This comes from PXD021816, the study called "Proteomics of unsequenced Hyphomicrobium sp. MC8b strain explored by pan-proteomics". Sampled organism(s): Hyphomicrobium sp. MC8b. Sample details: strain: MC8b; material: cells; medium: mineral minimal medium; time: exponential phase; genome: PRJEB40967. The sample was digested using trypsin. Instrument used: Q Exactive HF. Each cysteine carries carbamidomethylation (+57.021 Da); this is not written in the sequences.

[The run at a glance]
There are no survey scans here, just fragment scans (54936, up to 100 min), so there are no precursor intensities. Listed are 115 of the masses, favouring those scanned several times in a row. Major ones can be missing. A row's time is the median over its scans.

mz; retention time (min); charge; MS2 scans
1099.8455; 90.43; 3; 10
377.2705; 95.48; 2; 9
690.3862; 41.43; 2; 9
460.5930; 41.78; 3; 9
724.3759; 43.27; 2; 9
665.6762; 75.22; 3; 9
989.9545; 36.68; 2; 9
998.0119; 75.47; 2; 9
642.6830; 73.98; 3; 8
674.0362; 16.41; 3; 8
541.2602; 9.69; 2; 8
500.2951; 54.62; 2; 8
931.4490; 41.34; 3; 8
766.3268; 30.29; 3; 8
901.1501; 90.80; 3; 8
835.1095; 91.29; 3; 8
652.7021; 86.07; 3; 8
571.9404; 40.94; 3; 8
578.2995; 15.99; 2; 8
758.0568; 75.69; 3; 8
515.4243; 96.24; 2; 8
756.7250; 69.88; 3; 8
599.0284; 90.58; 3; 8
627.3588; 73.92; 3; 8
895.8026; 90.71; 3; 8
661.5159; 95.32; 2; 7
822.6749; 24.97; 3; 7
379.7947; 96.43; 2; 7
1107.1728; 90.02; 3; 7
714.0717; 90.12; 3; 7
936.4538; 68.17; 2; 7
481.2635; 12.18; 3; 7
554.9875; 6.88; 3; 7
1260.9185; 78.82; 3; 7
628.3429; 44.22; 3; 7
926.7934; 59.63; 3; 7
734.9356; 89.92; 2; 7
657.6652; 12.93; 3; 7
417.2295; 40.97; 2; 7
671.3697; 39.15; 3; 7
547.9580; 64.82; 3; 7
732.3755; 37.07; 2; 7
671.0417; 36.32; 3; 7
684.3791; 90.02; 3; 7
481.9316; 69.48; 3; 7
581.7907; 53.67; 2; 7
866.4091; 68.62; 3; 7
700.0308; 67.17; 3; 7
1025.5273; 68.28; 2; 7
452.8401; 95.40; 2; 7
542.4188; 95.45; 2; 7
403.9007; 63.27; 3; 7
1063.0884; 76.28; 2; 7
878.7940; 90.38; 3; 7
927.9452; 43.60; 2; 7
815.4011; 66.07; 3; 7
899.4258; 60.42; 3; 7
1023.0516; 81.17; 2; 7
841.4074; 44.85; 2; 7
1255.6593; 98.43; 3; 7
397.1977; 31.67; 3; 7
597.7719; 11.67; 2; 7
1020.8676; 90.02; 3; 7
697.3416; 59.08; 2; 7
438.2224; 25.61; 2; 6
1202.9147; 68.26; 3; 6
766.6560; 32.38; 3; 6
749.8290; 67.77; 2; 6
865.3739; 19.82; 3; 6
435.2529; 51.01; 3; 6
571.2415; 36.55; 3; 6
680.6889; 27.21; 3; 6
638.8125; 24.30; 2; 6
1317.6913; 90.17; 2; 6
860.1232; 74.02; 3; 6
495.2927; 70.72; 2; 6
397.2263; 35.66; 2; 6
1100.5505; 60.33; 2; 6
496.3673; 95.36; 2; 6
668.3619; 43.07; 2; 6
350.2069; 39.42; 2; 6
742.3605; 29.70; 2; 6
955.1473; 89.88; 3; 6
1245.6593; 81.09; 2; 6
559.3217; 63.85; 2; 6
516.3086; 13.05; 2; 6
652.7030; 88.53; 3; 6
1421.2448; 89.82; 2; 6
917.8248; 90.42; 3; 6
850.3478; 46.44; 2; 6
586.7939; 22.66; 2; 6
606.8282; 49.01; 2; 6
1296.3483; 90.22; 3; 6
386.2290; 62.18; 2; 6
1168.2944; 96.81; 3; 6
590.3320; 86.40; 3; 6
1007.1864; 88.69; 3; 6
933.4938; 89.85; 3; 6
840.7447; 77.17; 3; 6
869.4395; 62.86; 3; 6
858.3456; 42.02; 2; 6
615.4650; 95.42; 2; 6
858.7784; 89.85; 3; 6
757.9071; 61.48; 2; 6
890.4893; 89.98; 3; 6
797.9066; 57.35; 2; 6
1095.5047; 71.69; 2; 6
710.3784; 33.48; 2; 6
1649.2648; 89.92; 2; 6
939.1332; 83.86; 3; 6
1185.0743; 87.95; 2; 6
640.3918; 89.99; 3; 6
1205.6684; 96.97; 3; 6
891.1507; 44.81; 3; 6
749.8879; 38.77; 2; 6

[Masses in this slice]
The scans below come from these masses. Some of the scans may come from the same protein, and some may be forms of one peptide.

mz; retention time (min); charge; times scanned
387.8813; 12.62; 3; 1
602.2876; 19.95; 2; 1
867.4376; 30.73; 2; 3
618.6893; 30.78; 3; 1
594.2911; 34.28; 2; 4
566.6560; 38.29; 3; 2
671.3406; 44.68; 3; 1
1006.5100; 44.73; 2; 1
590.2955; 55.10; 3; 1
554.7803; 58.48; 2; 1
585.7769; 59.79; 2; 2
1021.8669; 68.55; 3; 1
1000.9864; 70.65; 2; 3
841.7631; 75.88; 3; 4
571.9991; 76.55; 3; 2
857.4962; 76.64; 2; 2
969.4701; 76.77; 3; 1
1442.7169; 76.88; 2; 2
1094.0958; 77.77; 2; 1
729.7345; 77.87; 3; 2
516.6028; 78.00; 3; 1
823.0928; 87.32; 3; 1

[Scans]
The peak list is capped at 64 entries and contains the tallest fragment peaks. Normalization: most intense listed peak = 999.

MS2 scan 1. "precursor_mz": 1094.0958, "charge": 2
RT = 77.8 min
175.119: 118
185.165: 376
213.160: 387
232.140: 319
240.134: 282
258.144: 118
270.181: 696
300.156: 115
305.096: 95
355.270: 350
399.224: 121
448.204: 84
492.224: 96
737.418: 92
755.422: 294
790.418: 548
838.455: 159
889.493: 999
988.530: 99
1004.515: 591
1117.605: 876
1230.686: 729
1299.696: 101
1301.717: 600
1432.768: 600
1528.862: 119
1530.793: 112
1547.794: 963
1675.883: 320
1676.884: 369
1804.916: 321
Peptide call: IVGIEKDMAIIDVGLKMEGR (0.99)
Identified fragments: 175.119 [y1], 232.140 [y2], 492.224 [y4], 790.418 [y7], 889.493 [y8], 1004.515 [y9], 1117.605 [y10], 1230.686 [y11], 1301.717 [y12], 1432.768 [y13], 1547.794 [y14], 1675.883 [y15], 838.455 [y15^2+], 1804.916 [y16], 213.160 [b2], 270.181 [b3], 755.422 [b7], 737.418 [b7-H2O], 185.165 [a2], 240.134 [int(EK-H2O)], 258.144 [int(EK)], 300.156 [int(GIE)], 399.224 [int(VGIE)], 1676.884 [y15 M+1]

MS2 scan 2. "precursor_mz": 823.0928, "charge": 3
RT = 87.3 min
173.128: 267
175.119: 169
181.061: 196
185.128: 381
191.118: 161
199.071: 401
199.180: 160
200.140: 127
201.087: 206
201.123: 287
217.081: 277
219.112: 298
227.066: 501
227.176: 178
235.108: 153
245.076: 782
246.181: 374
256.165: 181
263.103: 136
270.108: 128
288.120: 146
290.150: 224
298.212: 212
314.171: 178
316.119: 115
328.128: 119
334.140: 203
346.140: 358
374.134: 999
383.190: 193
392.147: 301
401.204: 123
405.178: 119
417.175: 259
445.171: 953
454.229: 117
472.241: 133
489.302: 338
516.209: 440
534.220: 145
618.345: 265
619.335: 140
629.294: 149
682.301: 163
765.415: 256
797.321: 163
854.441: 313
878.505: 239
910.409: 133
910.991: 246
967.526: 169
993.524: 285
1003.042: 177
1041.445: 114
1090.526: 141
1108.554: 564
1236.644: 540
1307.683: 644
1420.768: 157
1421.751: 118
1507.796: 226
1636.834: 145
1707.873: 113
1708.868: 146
Peptide call: EDFAALLAESLAKDDLFEGSVVK (0.99)
Identified fragments: 246.181 [y2], 173.128 [y3^2+], 489.302 [y5], 618.345 [y6], 765.415 [y7], 878.505 [y8], 993.524 [y9], 1108.554 [y10], 1236.644 [y11], 1307.683 [y12], 1420.768 [y13], 1507.796 [y14], 1636.834 [y15], 1707.873 [y16], 854.441 [y16^2+], 910.991 [y17^2+], 967.526 [y18^2+], 1003.042 [y19^2+], 245.076 [b2], 392.147 [b3], 534.220 [b5], 227.066 [b2-H2O], 374.134 [b3-H2O], 445.171 [b4-H2O], 516.209 [b5-H2O], 629.294 [b6-H2O], 217.081 [a2], 185.128 [int(AL)], 191.118 [int(FA-CO)], 199.180 [int(LL-CO)], 200.140 [int(AK)], 201.087 [int(AE)], 201.123 [int(SL)], 219.112 [int(FA)], 227.176 [int(LL)], 235.108 [int(DF-CO)], 256.165 [int(AAL)], 263.103 [int(DF)], 270.108 [int(AES-H2O)], 288.120 [int(AES)], 290.150 [int(FAA)], 298.212 [int(ALL)], 314.171 [int(LAE)], 334.140 [int(DFA)], 401.204 [int(LAES)], 405.178 [int(DFAA)], 472.241 [int(KDDL)], 1708.868 [y16 M+1]

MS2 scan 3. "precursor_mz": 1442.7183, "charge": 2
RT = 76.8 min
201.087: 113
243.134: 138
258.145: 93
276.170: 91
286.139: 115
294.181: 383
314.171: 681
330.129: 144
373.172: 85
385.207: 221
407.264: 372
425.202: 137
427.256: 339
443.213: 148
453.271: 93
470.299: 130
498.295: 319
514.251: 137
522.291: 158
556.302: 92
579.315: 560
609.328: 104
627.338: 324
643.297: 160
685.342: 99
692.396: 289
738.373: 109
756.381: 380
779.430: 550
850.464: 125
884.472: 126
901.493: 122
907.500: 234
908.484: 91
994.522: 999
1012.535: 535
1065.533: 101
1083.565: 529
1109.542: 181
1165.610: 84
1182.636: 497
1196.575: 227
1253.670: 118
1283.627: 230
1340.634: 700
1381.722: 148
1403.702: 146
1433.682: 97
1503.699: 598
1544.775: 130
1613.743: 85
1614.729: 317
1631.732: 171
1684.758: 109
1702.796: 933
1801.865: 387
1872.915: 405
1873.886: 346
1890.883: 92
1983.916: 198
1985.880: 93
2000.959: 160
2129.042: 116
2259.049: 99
Peptide call: ALELAEEKQAVAQYGSSDSGASLGDIFK (0.99)
Identified fragments: 294.181 [y2], 407.264 [y3], 522.291 [y4], 579.315 [y5], 692.396 [y6], 779.430 [y7], 850.464 [y8], 907.500 [y9], 994.522 [y10], 1109.542 [y11], 1196.575 [y12], 1283.627 [y13], 1340.634 [y14], 1503.699 [y15], 1631.732 [y16], 1702.796 [y17], 1801.865 [y18], 1872.915 [y19], 2000.959 [y20], 2129.042 [y21], 314.171 [b3], 427.256 [b4], 498.295 [b5], 627.338 [b6], 756.381 [b7], 884.472 [b8], 1012.535 [b9], 1083.565 [b10], 1182.636 [b11], 1253.670 [b12], 1381.722 [b13], 1544.775 [b14], 1890.883 [b18], 276.170 [y2-H2O], 1613.743 [y16-H2O], 1614.729 [y16-NH3], 1684.758 [y17-H2O], 1983.916 [y20-NH3], 609.328 [b6-H2O], 738.373 [b7-H2O], 1165.610 [b11-NH3], 1873.886 [b18-NH3], 470.299 [a5], 201.087 [int(AE)], 243.134 [int(LE)], 258.145 [int(EK)], 286.139 [int(LGD)], 330.129 [int(AEE)], 373.172 [int(SLGD)], 443.213 [int(ELAE)]

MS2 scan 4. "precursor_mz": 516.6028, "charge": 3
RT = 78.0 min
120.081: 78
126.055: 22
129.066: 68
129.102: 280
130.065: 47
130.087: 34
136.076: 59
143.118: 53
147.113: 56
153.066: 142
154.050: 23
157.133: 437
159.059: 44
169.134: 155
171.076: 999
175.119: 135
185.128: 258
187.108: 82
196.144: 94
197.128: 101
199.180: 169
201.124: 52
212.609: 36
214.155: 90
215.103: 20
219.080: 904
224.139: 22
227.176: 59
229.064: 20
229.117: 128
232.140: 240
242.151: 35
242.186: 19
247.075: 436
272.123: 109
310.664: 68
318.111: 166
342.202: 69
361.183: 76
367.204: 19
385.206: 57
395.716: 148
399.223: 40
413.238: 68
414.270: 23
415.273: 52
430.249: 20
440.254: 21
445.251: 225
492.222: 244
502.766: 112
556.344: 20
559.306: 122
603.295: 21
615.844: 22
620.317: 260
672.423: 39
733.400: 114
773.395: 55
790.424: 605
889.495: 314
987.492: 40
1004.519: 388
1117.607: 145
Against scan 1, the neutral mass is about 639.39 Da lighter. Recurring here: that scan's y1, y2, y4, y7, y8, y9 and y10.
Peptide call: DMAIIDVGLKMEGR (0.99)
Identified fragments: 175.119 [y1], 232.140 [y2], 361.183 [y3], 492.222 [y4], 620.317 [y5], 310.664 [y5^2+], 733.400 [y6], 367.204 [y6^2+], 790.424 [y7], 395.716 [y7^2+], 889.495 [y8], 445.251 [y8^2+], 1004.519 [y9], 502.766 [y9^2+], 1117.607 [y10], 559.306 [y10^2+], 615.844 [y11^2+], 247.075 [b2], 318.111 [b3], 603.295 [y5-NH3], 773.395 [y7-NH3], 987.492 [y9-NH3], 229.064 [b2-H2O], 219.080 [a2], 157.133 [int(AI-CO)], 185.128 [int(AI)], 187.108 [int(DV-CO)], 199.180 [int(II-CO)], 201.124 [int(ID-CO)], 215.103 [int(DV)], 227.176 [int(II)], 229.117 [int(ID)], 242.186 [int(LK)], 272.123 [int(DVG)], 342.202 [int(IID)], 385.206 [int(IDVG)], 413.238 [int(AIID)], 430.249 [int(GLKM)]

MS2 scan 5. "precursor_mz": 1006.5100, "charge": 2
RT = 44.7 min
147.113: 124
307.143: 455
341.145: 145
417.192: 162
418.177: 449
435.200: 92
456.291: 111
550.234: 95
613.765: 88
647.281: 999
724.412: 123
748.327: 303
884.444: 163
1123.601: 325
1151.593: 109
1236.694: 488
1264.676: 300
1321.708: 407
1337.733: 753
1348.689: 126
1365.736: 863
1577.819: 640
Peptide call: SRLVGPNCPGLLTPDQCK (0.50) or SRLVGPNCPGILTPDQCK (0.50)
Identified fragments (best match): 147.113 [y1], 307.143 [y2], 435.200 [y3], 550.234 [y4], 647.281 [y5], 748.327 [y6], 456.291 [b4], 724.412 [b7], 884.444 [b8], 1151.593 [b11], 1264.676 [b12], 1365.736 [b13], 1577.819 [b15], 417.192 [y3-H2O], 418.177 [y3-NH3], 1348.689 [b13-NH3], 1123.601 [a11], 1236.694 [a12], 1337.733 [a13], 341.145 [int(PDQ)]

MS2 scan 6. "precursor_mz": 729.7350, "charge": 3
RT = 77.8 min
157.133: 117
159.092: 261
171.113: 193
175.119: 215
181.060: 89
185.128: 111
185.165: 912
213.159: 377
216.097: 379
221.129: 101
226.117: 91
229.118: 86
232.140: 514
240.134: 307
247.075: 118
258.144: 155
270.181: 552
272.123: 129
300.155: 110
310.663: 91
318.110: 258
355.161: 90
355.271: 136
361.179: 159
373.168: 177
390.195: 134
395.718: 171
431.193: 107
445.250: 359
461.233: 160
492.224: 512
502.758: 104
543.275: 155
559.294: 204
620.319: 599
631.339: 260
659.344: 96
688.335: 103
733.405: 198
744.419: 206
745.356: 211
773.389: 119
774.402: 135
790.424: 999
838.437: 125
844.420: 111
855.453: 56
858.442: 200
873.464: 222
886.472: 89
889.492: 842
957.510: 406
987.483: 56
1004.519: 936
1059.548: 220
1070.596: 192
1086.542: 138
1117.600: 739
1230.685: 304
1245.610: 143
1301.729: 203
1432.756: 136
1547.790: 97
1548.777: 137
Same neutral mass as scan 1, at another charge and at about the same time. The peaks in common include that scan's y8, y9, y10, y11, y12, y13, y14 and y15^2+.
Peptide call: IVGIEKDMAIIDVGLKMEGR (0.99)
Identified fragments: 175.119 [y1], 232.140 [y2], 361.179 [y3], 492.224 [y4], 620.319 [y5], 310.663 [y5^2+], 733.405 [y6], 790.424 [y7], 395.718 [y7^2+], 889.492 [y8], 445.250 [y8^2+], 1004.519 [y9], 502.758 [y9^2+], 1117.600 [y10], 1230.685 [y11], 1301.729 [y12], 1432.756 [y13], 1547.790 [y14], 774.402 [y14^2+], 838.437 [y15^2+], 213.159 [b2], 270.181 [b3], 886.472 [b8], 957.510 [b9], 1070.596 [b10], 773.389 [y7-NH3], 987.483 [y9-NH3], 185.165 [a2], 157.133 [int(AI-CO)], 171.113 [int(GI)], 185.128 [int(AI)], 229.118 [int(ID)], 240.134 [int(EK-H2O)], 247.075 [int(DM)], 258.144 [int(EK)], 272.123 [int(DVG)], 300.155 [int(GIE)], 318.110 [int(DMA)], 355.161 [int(EKD-H2O)], 373.168 [int(EKD)], 431.193 [int(DMAI)]

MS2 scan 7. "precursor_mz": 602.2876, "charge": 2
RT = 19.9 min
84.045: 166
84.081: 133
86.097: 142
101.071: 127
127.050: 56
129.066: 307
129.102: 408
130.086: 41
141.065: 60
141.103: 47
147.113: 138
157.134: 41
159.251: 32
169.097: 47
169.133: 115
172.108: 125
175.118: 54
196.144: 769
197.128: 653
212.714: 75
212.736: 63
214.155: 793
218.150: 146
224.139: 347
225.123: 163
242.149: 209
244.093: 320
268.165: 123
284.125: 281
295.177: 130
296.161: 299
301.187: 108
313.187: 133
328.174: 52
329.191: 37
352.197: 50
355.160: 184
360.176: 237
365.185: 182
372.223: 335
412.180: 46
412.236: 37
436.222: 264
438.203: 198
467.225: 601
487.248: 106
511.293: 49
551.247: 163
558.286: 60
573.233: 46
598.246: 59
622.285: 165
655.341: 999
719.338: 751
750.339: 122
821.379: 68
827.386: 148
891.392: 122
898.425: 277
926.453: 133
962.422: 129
Peptide call: QLAGDPADAM[+15.9949]AK (0.99)
Identified fragments: 147.113 [y1], 218.150 [y2], 365.185 [y3], 436.222 [y4], 551.247 [y5], 622.285 [y6], 719.338 [y7], 360.176 [y7^2+], 891.392 [y9], 962.422 [y10], 242.149 [b2], 313.187 [b3], 129.102 [y1-H2O], 130.086 [y1-NH3], 301.187 [y3-CH4SO], 372.223 [y4-CH4SO], 487.248 [y5-CH4SO], 558.286 [y6-CH4SO], 655.341 [y7-CH4SO], 328.174 [y7-CH4SO^2+], 827.386 [y9-CH4SO], 898.425 [y10-CH4SO], 224.139 [b2-H2O], 225.123 [b2-NH3], 295.177 [b3-H2O], 296.161 [b3-NH3], 352.197 [b4-H2O], 467.225 [b5-H2O], 750.339 [b8-H2O], 821.379 [b9-H2O], 101.071 [a1], 214.155 [a2], 129.066 [int(AG)], 141.103 [int(PA-CO)], 169.097 [int(PA)], 244.093 [int(AGD)], 284.125 [int(DPA)], 355.160 [int(PADA)], 573.233 [int(PADAM[+15.9949]A)], 84.045 [Imm-Q-NH3], 84.081 [Imm-K-NH3], 86.097 [Imm-L/I]

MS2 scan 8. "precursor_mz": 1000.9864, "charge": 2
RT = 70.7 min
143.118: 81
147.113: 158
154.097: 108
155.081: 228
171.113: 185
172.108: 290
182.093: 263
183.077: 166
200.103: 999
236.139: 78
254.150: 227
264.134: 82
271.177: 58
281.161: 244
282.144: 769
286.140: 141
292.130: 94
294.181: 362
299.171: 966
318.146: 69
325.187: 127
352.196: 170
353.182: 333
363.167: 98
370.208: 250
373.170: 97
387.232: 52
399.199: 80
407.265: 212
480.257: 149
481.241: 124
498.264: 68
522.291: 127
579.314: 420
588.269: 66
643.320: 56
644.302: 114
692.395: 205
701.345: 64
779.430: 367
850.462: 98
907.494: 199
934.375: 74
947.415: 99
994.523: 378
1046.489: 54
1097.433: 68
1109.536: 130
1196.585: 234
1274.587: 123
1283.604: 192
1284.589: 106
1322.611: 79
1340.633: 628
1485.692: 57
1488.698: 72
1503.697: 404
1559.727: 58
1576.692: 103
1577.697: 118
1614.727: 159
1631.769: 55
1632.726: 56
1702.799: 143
Against scan 3, the neutral mass is about 883.46 Da lighter. Shared peaks include scan 3's y9, y10, y11, y12, y13, y14, y15 and y17. Shifted by that mass: that scan's b10 to 200.103 (b2 here), b11 to 299.171 (b3 here), b12 to 370.208 (b4 here), b13 to 498.264 (b5 here).
Peptide call: QAVAQYGSSDSGASLGDIFK (0.99)
Identified fragments: 147.113 [y1], 294.181 [y2], 407.265 [y3], 522.291 [y4], 579.314 [y5], 692.395 [y6], 779.430 [y7], 850.462 [y8], 907.494 [y9], 994.523 [y10], 1109.536 [y11], 1196.585 [y12], 1283.604 [y13], 1340.633 [y14], 1503.697 [y15], 1631.769 [y16], 1702.799 [y17], 200.103 [b2], 299.171 [b3], 370.208 [b4], 498.264 [b5], 1322.611 [y14-H2O], 1485.692 [y15-H2O], 1614.727 [y16-NH3], 182.093 [b2-H2O], 183.077 [b2-NH3], 281.161 [b3-H2O], 282.144 [b3-NH3], 352.196 [b4-H2O], 353.182 [b4-NH3], 480.257 [b5-H2O], 481.241 [b5-NH3], 643.320 [b6-H2O], 644.302 [b6-NH3], 1576.692 [b17-H2O], 172.108 [a2], 271.177 [a3], 143.118 [int(AV-CO)], 171.113 [int(AV)], 264.134 [int(QY-CO)], 286.140 [int(LGD)], 292.130 [int(QY)], 363.167 [int(AQY)], 373.170 [int(SLGD)], 1577.697 [b17-H2O M+1]

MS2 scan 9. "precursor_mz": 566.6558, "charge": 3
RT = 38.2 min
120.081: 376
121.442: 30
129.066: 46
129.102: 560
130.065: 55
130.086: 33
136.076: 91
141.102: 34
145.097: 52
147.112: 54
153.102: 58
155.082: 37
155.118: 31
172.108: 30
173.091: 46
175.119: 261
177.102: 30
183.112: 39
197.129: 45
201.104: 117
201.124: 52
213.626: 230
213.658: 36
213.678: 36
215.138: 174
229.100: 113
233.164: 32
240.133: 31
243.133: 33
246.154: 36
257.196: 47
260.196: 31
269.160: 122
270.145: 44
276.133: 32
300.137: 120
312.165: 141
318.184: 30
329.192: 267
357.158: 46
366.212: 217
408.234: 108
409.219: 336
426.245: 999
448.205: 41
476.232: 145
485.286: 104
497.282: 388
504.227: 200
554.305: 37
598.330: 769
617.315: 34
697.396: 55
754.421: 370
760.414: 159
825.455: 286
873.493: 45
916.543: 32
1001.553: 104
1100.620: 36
Peptide call: KKPMAGFIAGVTAPPGR (0.99)
Identified fragments: 175.119 [y1], 329.192 [y3], 426.245 [y4], 213.626 [y4^2+], 497.282 [y5], 598.330 [y6], 697.396 [y7], 754.421 [y8], 825.455 [y9], 257.196 [b2], 129.102 [b2^2+], 485.286 [b4], 760.414 [b7], 873.493 [b8], 1001.553 [b10], 1100.620 [b11], 312.165 [y3-NH3], 408.234 [y4-H2O], 409.219 [y4-NH3], 129.066 [int(AG)], 145.097 [int(TA-CO)], 155.082 [int(PG)], 173.091 [int(TA)], 183.112 [int(VT-H2O)], 201.104 [int(PM-CO)], 201.124 [int(VT)], 229.100 [int(PM)], 270.145 [int(TAP)], 276.133 [int(AGF)], 300.137 [int(PMA)], 357.158 [int(PMAG)], 504.227 [int(PMAGF)], 120.081 [Imm-F]

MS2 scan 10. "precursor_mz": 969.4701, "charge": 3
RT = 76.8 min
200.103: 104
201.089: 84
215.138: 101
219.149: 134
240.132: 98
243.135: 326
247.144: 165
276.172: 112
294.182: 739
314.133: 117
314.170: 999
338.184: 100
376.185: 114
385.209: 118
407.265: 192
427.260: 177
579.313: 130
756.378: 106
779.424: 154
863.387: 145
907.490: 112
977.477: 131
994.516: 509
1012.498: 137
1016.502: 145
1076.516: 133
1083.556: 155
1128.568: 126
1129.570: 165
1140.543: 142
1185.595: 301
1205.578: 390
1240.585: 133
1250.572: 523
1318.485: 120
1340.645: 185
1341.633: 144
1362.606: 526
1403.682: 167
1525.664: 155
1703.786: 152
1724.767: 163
Against scan 3, this peptide measures about 21.97 Da heavier. The peaks in common include scan 3's b7, b10, y2, y3, y5, y7, y9 and y10. Shifted by that mass: that scan's y14 to 1362.606, y15 to 1525.664, y17 to 1724.767.
Peptide call: ALELAEEKQAVAQYGSSDSGASLGDIFK with a sodium ion in place of a proton (+21.982 Da); the site is not settled (0.90)
Identified fragments: 294.182 [y2], 407.265 [y3], 579.313 [y5], 779.424 [y7], 907.490 [y9], 994.516 [y10], 1362.606 [y14], 1525.664 [y15], 1724.767 [y17], 1140.543 [y22^2+], 1240.585 [y24^2+], 314.170 [b3], 427.260 [b4], 756.378 [b7], 1083.556 [b10], 1250.572 [b25^2+], 276.172 [y2-H2O], 338.184 [y6-NH3^2+], 977.477 [y10-NH3], 200.103 [int(QA)], 201.089 [int(AE)], 215.138 [int(LE-CO)], 243.135 [int(LE)], 376.185 [int(DIF)]

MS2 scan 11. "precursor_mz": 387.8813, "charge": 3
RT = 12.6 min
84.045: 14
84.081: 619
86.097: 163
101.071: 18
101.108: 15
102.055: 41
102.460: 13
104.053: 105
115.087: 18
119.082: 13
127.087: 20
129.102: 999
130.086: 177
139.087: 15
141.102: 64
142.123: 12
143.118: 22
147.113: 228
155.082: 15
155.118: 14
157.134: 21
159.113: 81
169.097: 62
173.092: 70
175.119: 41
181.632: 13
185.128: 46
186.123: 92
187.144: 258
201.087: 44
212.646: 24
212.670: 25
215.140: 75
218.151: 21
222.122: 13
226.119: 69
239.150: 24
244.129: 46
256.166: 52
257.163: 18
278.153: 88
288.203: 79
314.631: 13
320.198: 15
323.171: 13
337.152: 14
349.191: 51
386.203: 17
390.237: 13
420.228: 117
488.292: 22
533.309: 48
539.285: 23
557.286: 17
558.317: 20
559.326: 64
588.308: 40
Peptide call: GKAEDKLAAMK (0.99)
Identified fragments: 147.113 [y1], 278.153 [y2], 349.191 [y3], 420.228 [y4], 533.309 [y5], 186.123 [b2], 257.163 [b3], 386.203 [b4], 129.102 [y1-H2O], 130.086 [y1-NH3], 169.097 [b2-NH3], 239.150 [b3-H2O], 256.166 [int(LAA)], 84.045 [Imm-E-H2O], 84.081 [Imm-K-NH3], 86.097 [Imm-L/I], 101.108 [Imm-K], 102.055 [Imm-E], 104.053 [Imm-M]

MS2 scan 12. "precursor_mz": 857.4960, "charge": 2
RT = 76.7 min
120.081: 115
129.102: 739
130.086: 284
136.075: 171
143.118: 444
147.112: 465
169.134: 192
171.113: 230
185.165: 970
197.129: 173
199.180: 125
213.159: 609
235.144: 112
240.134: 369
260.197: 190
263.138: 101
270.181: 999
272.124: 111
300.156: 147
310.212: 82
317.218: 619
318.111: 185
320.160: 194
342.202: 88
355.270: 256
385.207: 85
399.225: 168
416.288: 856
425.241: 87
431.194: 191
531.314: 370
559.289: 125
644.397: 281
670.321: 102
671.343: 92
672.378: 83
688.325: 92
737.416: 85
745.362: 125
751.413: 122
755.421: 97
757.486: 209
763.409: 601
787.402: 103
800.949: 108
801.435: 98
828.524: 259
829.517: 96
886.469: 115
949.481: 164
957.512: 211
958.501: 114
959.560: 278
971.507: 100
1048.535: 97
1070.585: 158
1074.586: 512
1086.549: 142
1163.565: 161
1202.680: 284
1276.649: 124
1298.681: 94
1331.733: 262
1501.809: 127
Compared with scan 1, the neutral mass is about 473.20 Da lighter. Shared peaks include that scan's b2, b3 and b7. Moved by the same mass: that scan's y7 to 317.218 (y3 here), y8 to 416.288 (y4 here), y9 to 531.314 (y5 here), y10 to 644.397 (y6 here), y11 to 757.486 (y7 here).
Peptide call: IVGIEKDMAIIDVGLK (0.99)
Identified fragments: 147.112 [y1], 260.197 [y2], 317.218 [y3], 416.288 [y4], 531.314 [y5], 644.397 [y6], 757.486 [y7], 828.524 [y8], 959.560 [y9], 1074.586 [y10], 1202.680 [y11], 1331.733 [y12], 1501.809 [y14], 751.413 [y14^2+], 800.949 [y15^2+], 213.159 [b2], 270.181 [b3], 755.421 [b7], 886.469 [b8], 957.512 [b9], 1070.585 [b10], 1298.681 [b12], 129.102 [y1-H2O], 130.086 [y1-NH3], 737.416 [b7-H2O], 185.165 [a2], 143.118 [int(GI-CO)], 171.113 [int(GI)], 272.124 [int(DVG)], 300.156 [int(GIE)], 318.111 [int(DMA)], 342.202 [int(IID)], 385.207 [int(IDVG)], 399.225 [int(VGIE)], 431.194 [int(DMAI)]

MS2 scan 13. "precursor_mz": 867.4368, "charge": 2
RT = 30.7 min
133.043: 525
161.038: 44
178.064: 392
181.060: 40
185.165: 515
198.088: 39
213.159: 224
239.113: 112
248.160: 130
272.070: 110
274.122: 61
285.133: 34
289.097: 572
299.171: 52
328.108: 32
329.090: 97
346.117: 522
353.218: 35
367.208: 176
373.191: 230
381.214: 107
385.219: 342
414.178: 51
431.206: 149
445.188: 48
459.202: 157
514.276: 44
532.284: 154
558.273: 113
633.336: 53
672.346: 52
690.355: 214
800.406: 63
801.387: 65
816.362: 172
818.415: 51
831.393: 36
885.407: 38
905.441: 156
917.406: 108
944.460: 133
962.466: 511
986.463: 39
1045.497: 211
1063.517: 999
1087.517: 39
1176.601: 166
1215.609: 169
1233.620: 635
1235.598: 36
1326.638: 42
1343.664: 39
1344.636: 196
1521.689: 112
Peptide call: VICQGITGSQGTFHTK (0.99)
Identified fragments: 248.160 [y2], 385.219 [y3], 532.284 [y4], 633.336 [y5], 690.355 [y6], 818.415 [y7], 905.441 [y8], 962.466 [y9], 1063.517 [y10], 1176.601 [y11], 1233.620 [y12], 213.159 [b2], 373.191 [b3], 558.273 [b5], 367.208 [y3-H2O], 514.276 [y4-H2O], 672.346 [y6-H2O], 800.406 [y7-H2O], 801.387 [y7-NH3], 944.460 [y9-H2O], 1045.497 [y10-H2O], 1215.609 [y12-H2O], 1343.664 [y13-H2O], 185.165 [a2], 239.113 [int(HT)], 274.122 [int(IC)], 285.133 [int(FH)], 289.097 [int(CQ)], 299.171 [int(QGI)], 346.117 [int(CQG)], 459.202 [int(ICQG)], 133.043 [Imm-C(cam)]

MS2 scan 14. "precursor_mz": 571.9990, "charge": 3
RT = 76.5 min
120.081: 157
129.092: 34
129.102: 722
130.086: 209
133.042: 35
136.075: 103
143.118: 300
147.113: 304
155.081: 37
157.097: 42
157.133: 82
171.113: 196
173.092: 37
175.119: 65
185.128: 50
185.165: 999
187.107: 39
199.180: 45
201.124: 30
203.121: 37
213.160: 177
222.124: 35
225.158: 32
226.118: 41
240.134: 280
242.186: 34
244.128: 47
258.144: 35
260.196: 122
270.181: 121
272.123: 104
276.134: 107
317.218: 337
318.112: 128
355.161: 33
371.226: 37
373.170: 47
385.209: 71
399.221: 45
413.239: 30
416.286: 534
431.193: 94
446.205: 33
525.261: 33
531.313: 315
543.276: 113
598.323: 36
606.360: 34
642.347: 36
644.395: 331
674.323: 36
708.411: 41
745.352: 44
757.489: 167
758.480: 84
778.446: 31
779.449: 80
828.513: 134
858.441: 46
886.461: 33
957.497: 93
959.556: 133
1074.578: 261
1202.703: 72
Same neutral mass as scan 12, at another charge and at about the same time. Shared peaks include that scan's y3, y4, y5, y6, y7, y8, y9 and y10.
Peptide call: IVGIEKDMAIIDVGLK (0.99)
Identified fragments: 147.113 [y1], 260.196 [y2], 317.218 [y3], 416.286 [y4], 531.313 [y5], 644.395 [y6], 757.489 [y7], 828.513 [y8], 959.556 [y9], 1074.578 [y10], 213.160 [b2], 270.181 [b3], 886.461 [b8], 957.497 [b9], 129.102 [y1-H2O], 130.086 [y1-NH3], 185.165 [a2], 242.186 [a3], 143.118 [int(GI-CO)], 157.097 [int(VG)], 157.133 [int(AI-CO)], 171.113 [int(GI)], 185.128 [int(AI)], 240.134 [int(EK-H2O)], 244.128 [int(KD)], 258.144 [int(EK)], 272.123 [int(DVG)], 318.112 [int(DMA)], 355.161 [int(EKD-H2O)], 371.226 [int(IEK)], 373.170 [int(EKD)], 385.209 [int(IDVG)], 399.221 [int(VGIE)], 413.239 [int(AIID)], 431.193 [int(DMAI)], 446.205 [int(KDMA)]

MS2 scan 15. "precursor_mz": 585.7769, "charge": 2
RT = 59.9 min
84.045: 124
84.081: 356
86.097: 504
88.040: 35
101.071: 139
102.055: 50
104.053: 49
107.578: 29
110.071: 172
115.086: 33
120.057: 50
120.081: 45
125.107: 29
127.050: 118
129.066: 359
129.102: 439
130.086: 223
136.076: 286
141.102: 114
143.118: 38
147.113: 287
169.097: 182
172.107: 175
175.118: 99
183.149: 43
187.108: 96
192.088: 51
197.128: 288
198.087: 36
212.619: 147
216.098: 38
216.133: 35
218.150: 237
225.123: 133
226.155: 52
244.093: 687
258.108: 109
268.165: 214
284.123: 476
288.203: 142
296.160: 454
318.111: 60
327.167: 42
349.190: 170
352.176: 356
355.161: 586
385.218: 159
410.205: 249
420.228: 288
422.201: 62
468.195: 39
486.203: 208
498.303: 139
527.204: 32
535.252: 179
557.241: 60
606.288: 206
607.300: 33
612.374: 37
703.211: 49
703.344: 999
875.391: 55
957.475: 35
Peptide call: [-17.0265]-QLAGDPADAMAK (0.99)
Identified fragments: 147.113 [y1], 218.150 [y2], 349.190 [y3], 420.228 [y4], 535.252 [y5], 606.288 [y6], 703.344 [y7], 352.176 [y7^2+], 875.391 [y9], 225.123 [b2], 296.160 [b3], 129.102 [y1-H2O], 130.086 [y1-NH3], 84.045 [a1], 197.128 [a2], 268.165 [a3], 129.066 [int(AG)], 141.102 [int(PA-CO)], 169.097 [int(PA)], 244.093 [int(AGD)], 258.108 [int(ADA)], 284.123 [int(DPA)], 318.111 [int(DAM)], 355.161 [int(PADA)], 486.203 [int(PADAM)], 557.241 [int(PADAMA)], 84.081 [Imm-K-NH3], 86.097 [Imm-L/I], 88.040 [Imm-D], 101.071 [Imm-Q], 104.053 [Imm-M]

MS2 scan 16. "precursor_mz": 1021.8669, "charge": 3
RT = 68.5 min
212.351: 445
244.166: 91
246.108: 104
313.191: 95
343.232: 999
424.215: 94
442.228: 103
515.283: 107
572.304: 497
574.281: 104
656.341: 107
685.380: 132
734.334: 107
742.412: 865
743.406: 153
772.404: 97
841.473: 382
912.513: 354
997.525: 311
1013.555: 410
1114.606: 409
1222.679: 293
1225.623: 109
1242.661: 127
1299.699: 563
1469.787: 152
Peptide call: SGTLTYEAVKQTTDVGLGQTTAVGIGGDPVK (0.90)
Identified fragments: 343.232 [y3], 515.283 [y5], 572.304 [y6], 685.380 [y7], 742.412 [y8], 841.473 [y9], 912.513 [y10], 1013.555 [y11], 1114.606 [y12], 1242.661 [y13], 1299.699 [y14], 1469.787 [y16], 246.108 [b3], 1225.623 [y13-NH3], 442.228 [b5-H2O], 734.334 [b7-H2O]

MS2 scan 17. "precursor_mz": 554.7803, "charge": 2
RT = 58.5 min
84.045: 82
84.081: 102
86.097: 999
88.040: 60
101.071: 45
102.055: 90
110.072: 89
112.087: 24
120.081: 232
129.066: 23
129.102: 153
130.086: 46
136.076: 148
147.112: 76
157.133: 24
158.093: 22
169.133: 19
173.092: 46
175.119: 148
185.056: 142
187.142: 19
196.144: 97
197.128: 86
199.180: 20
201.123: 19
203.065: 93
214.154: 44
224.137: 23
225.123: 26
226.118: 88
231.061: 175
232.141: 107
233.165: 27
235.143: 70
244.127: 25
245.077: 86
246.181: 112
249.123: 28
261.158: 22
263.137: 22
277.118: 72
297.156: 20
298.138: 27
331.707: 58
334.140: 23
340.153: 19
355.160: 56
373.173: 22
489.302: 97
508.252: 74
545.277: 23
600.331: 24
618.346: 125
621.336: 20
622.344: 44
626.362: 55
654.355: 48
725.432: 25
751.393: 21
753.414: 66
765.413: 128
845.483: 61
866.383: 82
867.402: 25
Against scan 2, the neutral mass is about 1358.71 Da lighter. The peaks in common include scan 2's y2, y5, y6 and y7.
Peptide call: DDLFEGSVVK (0.99)
Identified fragments: 147.112 [y1], 246.181 [y2], 489.302 [y5], 618.346 [y6], 765.413 [y7], 231.061 [b2], 129.102 [y1-H2O], 130.086 [y1-NH3], 600.331 [y6-H2O], 88.040 [a1], 203.065 [a2], 226.118 [int(GSV-H2O)], 233.165 [int(LF-CO)], 244.127 [int(GSV)], 249.123 [int(FE-CO)], 261.158 [int(LF)], 277.118 [int(FE)], 334.140 [int(FEG)], 373.173 [int(EGSV)], 84.045 [Imm-E-H2O], 84.081 [Imm-K-NH3], 86.097 [Imm-L/I], 102.055 [Imm-E], 120.081 [Imm-F]

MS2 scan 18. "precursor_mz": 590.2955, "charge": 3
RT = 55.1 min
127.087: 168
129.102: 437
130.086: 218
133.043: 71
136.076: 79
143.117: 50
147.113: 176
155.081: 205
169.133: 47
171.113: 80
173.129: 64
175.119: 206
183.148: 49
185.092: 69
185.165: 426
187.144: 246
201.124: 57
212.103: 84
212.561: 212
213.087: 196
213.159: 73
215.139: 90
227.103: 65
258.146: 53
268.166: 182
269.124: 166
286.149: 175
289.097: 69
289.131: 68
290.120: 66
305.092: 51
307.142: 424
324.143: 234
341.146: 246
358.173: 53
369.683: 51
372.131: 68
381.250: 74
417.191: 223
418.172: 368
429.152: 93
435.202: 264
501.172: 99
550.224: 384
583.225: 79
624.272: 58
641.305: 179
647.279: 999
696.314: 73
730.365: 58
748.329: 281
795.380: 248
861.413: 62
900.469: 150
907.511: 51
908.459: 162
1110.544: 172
Peptide call: LVGPNCPGLLTPDQCK (0.50) or LVGPNCPGILTPDQCK (0.50)
Identified fragments (best match): 147.113 [y1], 307.142 [y2], 435.202 [y3], 550.224 [y4], 647.279 [y5], 324.143 [y5^2+], 748.329 [y6], 861.413 [y7], 213.159 [b2], 641.305 [b6], 795.380 [b8], 908.459 [b9], 129.102 [y1-H2O], 130.086 [y1-NH3], 289.131 [y2-H2O], 290.120 [y2-NH3], 417.191 [y3-H2O], 418.172 [y3-NH3], 624.272 [b6-NH3], 185.165 [a2], 127.087 [int(GP-CO)], 143.117 [int(GL-CO)], 155.081 [int(GP)], 171.113 [int(GL)], 185.092 [int(PD-CO)], 187.144 [int(LT-CO)], 212.103 [int(PN)], 213.087 [int(PD)], 215.139 [int(LT)], 268.166 [int(PGL)], 269.124 [int(GPN)], 289.097 [int(QC)], 341.146 [int(PDQ)], 372.131 [int(PNC)], 381.250 [int(PGLL)], 429.152 [int(GPNC)], 501.172 [int(PDQC)], 133.043 [Imm-C(cam)]

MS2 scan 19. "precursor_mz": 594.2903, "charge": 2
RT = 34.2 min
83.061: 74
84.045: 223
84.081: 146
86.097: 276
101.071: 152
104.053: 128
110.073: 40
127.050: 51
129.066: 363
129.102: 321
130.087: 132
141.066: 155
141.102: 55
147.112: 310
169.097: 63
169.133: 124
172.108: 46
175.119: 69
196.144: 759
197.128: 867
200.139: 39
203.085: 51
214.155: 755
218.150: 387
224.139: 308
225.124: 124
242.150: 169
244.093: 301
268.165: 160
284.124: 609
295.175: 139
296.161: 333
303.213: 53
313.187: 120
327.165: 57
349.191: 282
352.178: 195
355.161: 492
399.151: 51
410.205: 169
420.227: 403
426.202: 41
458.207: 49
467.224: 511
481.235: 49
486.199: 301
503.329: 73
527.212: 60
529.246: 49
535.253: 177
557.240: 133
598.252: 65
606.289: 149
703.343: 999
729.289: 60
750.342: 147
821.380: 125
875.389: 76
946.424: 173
Relative to scan 7, this peptide measures about 15.99 Da lighter. Shared peaks include scan 7's b2, b3, y1 and y2. Moved by the same mass: scan 7's y3 to 349.191, y4 to 420.227, y5 to 535.253, y6 to 606.289, y7 to 703.343.
Peptide call: QLAGDPADAMAK (0.99)
Identified fragments: 147.112 [y1], 218.150 [y2], 349.191 [y3], 420.227 [y4], 535.253 [y5], 606.289 [y6], 703.343 [y7], 352.178 [y7^2+], 875.389 [y9], 946.424 [y10], 242.150 [b2], 313.187 [b3], 129.102 [y1-H2O], 130.087 [y1-NH3], 200.139 [y2-H2O], 224.139 [b2-H2O], 225.124 [b2-NH3], 295.175 [b3-H2O], 296.161 [b3-NH3], 467.224 [b5-H2O], 750.342 [b8-H2O], 821.380 [b9-H2O], 101.071 [a1], 214.155 [a2], 129.066 [int(AG)], 141.102 [int(PA-CO)], 169.097 [int(PA)], 203.085 [int(AM)], 244.093 [int(AGD)], 284.124 [int(DPA)], 355.161 [int(PADA)], 399.151 [int(DPAD)], 486.199 [int(PADAM)], 557.240 [int(PADAMA)], 84.045 [Imm-Q-NH3], 84.081 [Imm-K-NH3], 86.097 [Imm-L/I], 104.053 [Imm-M]

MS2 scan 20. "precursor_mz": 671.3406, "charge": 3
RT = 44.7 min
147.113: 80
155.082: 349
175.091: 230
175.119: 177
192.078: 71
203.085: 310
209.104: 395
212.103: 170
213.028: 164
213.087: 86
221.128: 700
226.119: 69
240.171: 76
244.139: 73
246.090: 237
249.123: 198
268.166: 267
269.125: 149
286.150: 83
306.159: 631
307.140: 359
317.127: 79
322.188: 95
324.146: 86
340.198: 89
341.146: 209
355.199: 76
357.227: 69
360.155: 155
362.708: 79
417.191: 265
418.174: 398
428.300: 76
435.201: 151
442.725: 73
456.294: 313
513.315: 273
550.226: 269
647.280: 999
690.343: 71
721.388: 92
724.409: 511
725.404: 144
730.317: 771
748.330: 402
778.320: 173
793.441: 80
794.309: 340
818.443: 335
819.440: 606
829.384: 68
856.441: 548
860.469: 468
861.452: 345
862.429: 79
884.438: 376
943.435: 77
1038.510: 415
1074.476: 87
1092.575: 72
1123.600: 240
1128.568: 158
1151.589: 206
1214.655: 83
Peptide call: SRLVGPNCPGLLTPDQCK (0.50) or SRLVGPNCPGILTPDQCK (0.50)
Identified fragments (best match): 147.113 [y1], 307.140 [y2], 435.201 [y3], 550.226 [y4], 647.280 [y5], 324.146 [y5^2+], 748.330 [y6], 1128.568 [y10], 244.139 [b2], 357.227 [b3], 456.294 [b4], 513.315 [b5], 724.409 [b7], 362.708 [b7^2+], 884.438 [b8], 442.725 [b8^2+], 1038.510 [b10], 1151.589 [b11], 417.191 [y3-H2O], 418.174 [y3-NH3], 730.317 [y6-H2O], 340.198 [b3-NH3], 428.300 [a4], 856.441 [a8], 1123.600 [a11], 268.166 [int(PGL)], 269.125 [int(GPN)], 341.146 [int(PDQ)]

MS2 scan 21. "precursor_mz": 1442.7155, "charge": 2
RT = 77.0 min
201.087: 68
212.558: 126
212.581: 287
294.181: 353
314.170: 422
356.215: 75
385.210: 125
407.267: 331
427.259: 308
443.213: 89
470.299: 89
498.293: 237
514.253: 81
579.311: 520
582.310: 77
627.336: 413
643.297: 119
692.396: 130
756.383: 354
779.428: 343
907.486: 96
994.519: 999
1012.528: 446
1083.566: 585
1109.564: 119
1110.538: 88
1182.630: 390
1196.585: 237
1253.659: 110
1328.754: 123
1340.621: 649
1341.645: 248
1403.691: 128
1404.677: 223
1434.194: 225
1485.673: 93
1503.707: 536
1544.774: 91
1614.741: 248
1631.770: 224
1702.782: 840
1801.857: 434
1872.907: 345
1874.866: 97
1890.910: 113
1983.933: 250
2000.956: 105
Same precursor as scan 3 and at about the same time. The peaks in common include that scan's y11, y12, y14, y15, y17, y18, y19 and y20.
Peptide call: ALELAEEKQAVAQYGSSDSGASLGDIFK (0.99)
Identified fragments: 294.181 [y2], 407.267 [y3], 579.311 [y5], 692.396 [y6], 779.428 [y7], 907.486 [y9], 994.519 [y10], 1109.564 [y11], 1196.585 [y12], 1340.621 [y14], 1503.707 [y15], 1631.770 [y16], 1702.782 [y17], 1801.857 [y18], 1872.907 [y19], 2000.956 [y20], 314.170 [b3], 427.259 [b4], 498.293 [b5], 627.336 [b6], 756.383 [b7], 1012.528 [b9], 1083.566 [b10], 1182.630 [b11], 1253.659 [b12], 1544.774 [b14], 1890.910 [b18], 1485.673 [y15-H2O], 1614.741 [y16-NH3], 1983.933 [y20-NH3], 1341.645 [y26-H2O^2+], 470.299 [a5], 1434.194 [prec-NH3^2+], 201.087 [int(AE)], 356.215 [int(LEL)], 443.213 [int(ELAE)]

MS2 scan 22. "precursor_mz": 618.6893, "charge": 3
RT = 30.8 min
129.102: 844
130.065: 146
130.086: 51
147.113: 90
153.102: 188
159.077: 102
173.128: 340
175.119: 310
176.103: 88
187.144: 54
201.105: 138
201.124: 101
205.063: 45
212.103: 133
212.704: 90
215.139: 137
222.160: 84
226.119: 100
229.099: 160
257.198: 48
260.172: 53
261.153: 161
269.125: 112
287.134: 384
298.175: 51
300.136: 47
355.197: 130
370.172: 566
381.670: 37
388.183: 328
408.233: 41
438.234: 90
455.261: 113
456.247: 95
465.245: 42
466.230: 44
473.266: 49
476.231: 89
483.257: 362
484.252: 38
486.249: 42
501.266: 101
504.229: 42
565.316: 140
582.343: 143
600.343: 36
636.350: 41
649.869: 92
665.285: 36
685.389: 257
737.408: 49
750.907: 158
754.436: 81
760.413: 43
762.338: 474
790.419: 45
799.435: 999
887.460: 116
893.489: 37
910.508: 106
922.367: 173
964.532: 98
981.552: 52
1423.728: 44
Relative to scan 9, this peptide measures about 156.10 Da heavier. Shared peaks include that scan's b2, b2^2+, b7 and y1. Shifted by that mass: that scan's y4 to 582.343 (y5 here), y6 to 754.436 (y7 here), y8 to 910.508 (y9 here), y9 to 981.552 (y10 here).
Peptide call: KKPMAGFIAGVTAPPGRR (0.99)
Identified fragments: 175.119 [y1], 582.343 [y5], 754.436 [y7], 910.508 [y9], 981.552 [y10], 649.869 [y13^2+], 750.907 [y15^2+], 799.435 [y16^2+], 257.198 [b2], 129.102 [b2^2+], 760.413 [b7], 685.389 [b14^2+], 565.316 [y5-NH3], 636.350 [y6-NH3], 737.408 [y7-NH3], 893.489 [y9-NH3], 964.532 [y10-NH3], 790.419 [y16-H2O^2+], 298.175 [b6-H2O^2+], 300.136 [int(PMA)], 408.233 [int(PPGR)], 504.229 [int(PMAGF)]

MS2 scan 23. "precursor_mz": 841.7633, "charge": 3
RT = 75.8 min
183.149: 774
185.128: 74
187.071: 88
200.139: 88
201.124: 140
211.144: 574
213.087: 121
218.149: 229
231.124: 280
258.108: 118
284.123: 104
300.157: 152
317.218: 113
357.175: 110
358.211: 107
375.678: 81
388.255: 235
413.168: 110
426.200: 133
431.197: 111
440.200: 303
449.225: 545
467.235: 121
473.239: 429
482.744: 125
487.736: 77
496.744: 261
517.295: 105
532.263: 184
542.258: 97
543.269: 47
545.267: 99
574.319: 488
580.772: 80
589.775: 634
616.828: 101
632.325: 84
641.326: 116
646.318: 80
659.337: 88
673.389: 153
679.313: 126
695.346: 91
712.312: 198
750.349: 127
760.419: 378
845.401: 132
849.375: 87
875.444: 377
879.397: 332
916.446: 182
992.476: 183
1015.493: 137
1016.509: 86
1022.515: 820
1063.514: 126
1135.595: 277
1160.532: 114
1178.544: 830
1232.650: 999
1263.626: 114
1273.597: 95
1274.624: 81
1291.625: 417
Peptide call: unassigned

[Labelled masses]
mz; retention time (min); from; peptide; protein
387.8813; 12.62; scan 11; GKAEDKLAAMK; a variant or close relative of sucD
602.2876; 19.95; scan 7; QLAGDPADAM[+15.9949]AK; a variant or close relative of 30S ribosomal protein S1 (A0A1I7MV01)
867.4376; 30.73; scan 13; VICQGITGSQGTFHTK; sucD
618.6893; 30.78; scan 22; KKPMAGFIAGVTAPPGRR; sucD
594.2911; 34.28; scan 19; QLAGDPADAMAK; a variant or close relative of 30S ribosomal protein S1 (A0A1I7MV01)
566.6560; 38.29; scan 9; KKPMAGFIAGVTAPPGR; sucD
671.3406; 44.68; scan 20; SRLVGPNCPGLLTPDQCK (I or L uncertain); a variant or close relative of sucD
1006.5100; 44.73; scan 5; SRLVGPNCPGLLTPDQCK (I or L uncertain); a variant or close relative of sucD
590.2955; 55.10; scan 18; LVGPNCPGLLTPDQCK (I or L uncertain); a variant or close relative of sucD
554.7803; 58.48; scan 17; DDLFEGSVVK; 30S ribosomal protein S1 (A0A1I7MV01)
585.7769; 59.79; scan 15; [-17.0265]-QLAGDPADAMAK; a variant or close relative of 30S ribosomal protein S1 (A0A1I7MV01)
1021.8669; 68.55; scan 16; SGTLTYEAVKQTTDVGLGQTTAVGIGGDPVK; sucD
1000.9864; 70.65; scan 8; QAVAQYGSSDSGASLGDIFK; a variant or close relative of 30S ribosomal protein S1 (A0A1I7MV01)
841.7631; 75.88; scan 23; unknown; -
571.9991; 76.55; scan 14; IVGIEKDMAIIDVGLK; 30S ribosomal protein S1 (A0A1I7MV01)
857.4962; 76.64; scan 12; IVGIEKDMAIIDVGLK; 30S ribosomal protein S1 (A0A1I7MV01)
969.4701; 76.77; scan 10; ALELAEEKQAVAQYGSSDSGASLGDIFK with a sodium ion in place of a proton (+21.982 Da); the site is not settled; a variant or close relative of 30S ribosomal protein S1 (A0A1I7MV01)
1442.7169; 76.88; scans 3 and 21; ALELAEEKQAVAQYGSSDSGASLGDIFK; a variant or close relative of 30S ribosomal protein S1 (A0A1I7MV01)
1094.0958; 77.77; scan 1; IVGIEKDMAIIDVGLKMEGR; 30S ribosomal protein S1 (A0A1I7MV01)
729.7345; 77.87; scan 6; IVGIEKDMAIIDVGLKMEGR; 30S ribosomal protein S1 (A0A1I7MV01)
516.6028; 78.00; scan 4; DMAIIDVGLKMEGR; 30S ribosomal protein S1 (A0A1I7MV01)
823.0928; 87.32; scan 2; EDFAALLAESLAKDDLFEGSVVK; 30S ribosomal protein S1 (A0A1I7MV01)

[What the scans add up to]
- Scans 1, 2, 3, 4, 6, 7, 8, 10, 12, 14, 15, 17, 19 and 21: 8 peptides of 30S ribosomal protein S1 (SAMN04488557_0384, A0A1I7MV01, Hyphomicrobium facile) or of its close relatives.
- Scans 5, 9, 11, 13, 16, 18, 20 and 22: 7 peptides of Succinate--CoA ligase [ADP-forming] subunit alpha (sucD, A0A1I7NSG6, Hyphomicrobium facile) or of its close relatives.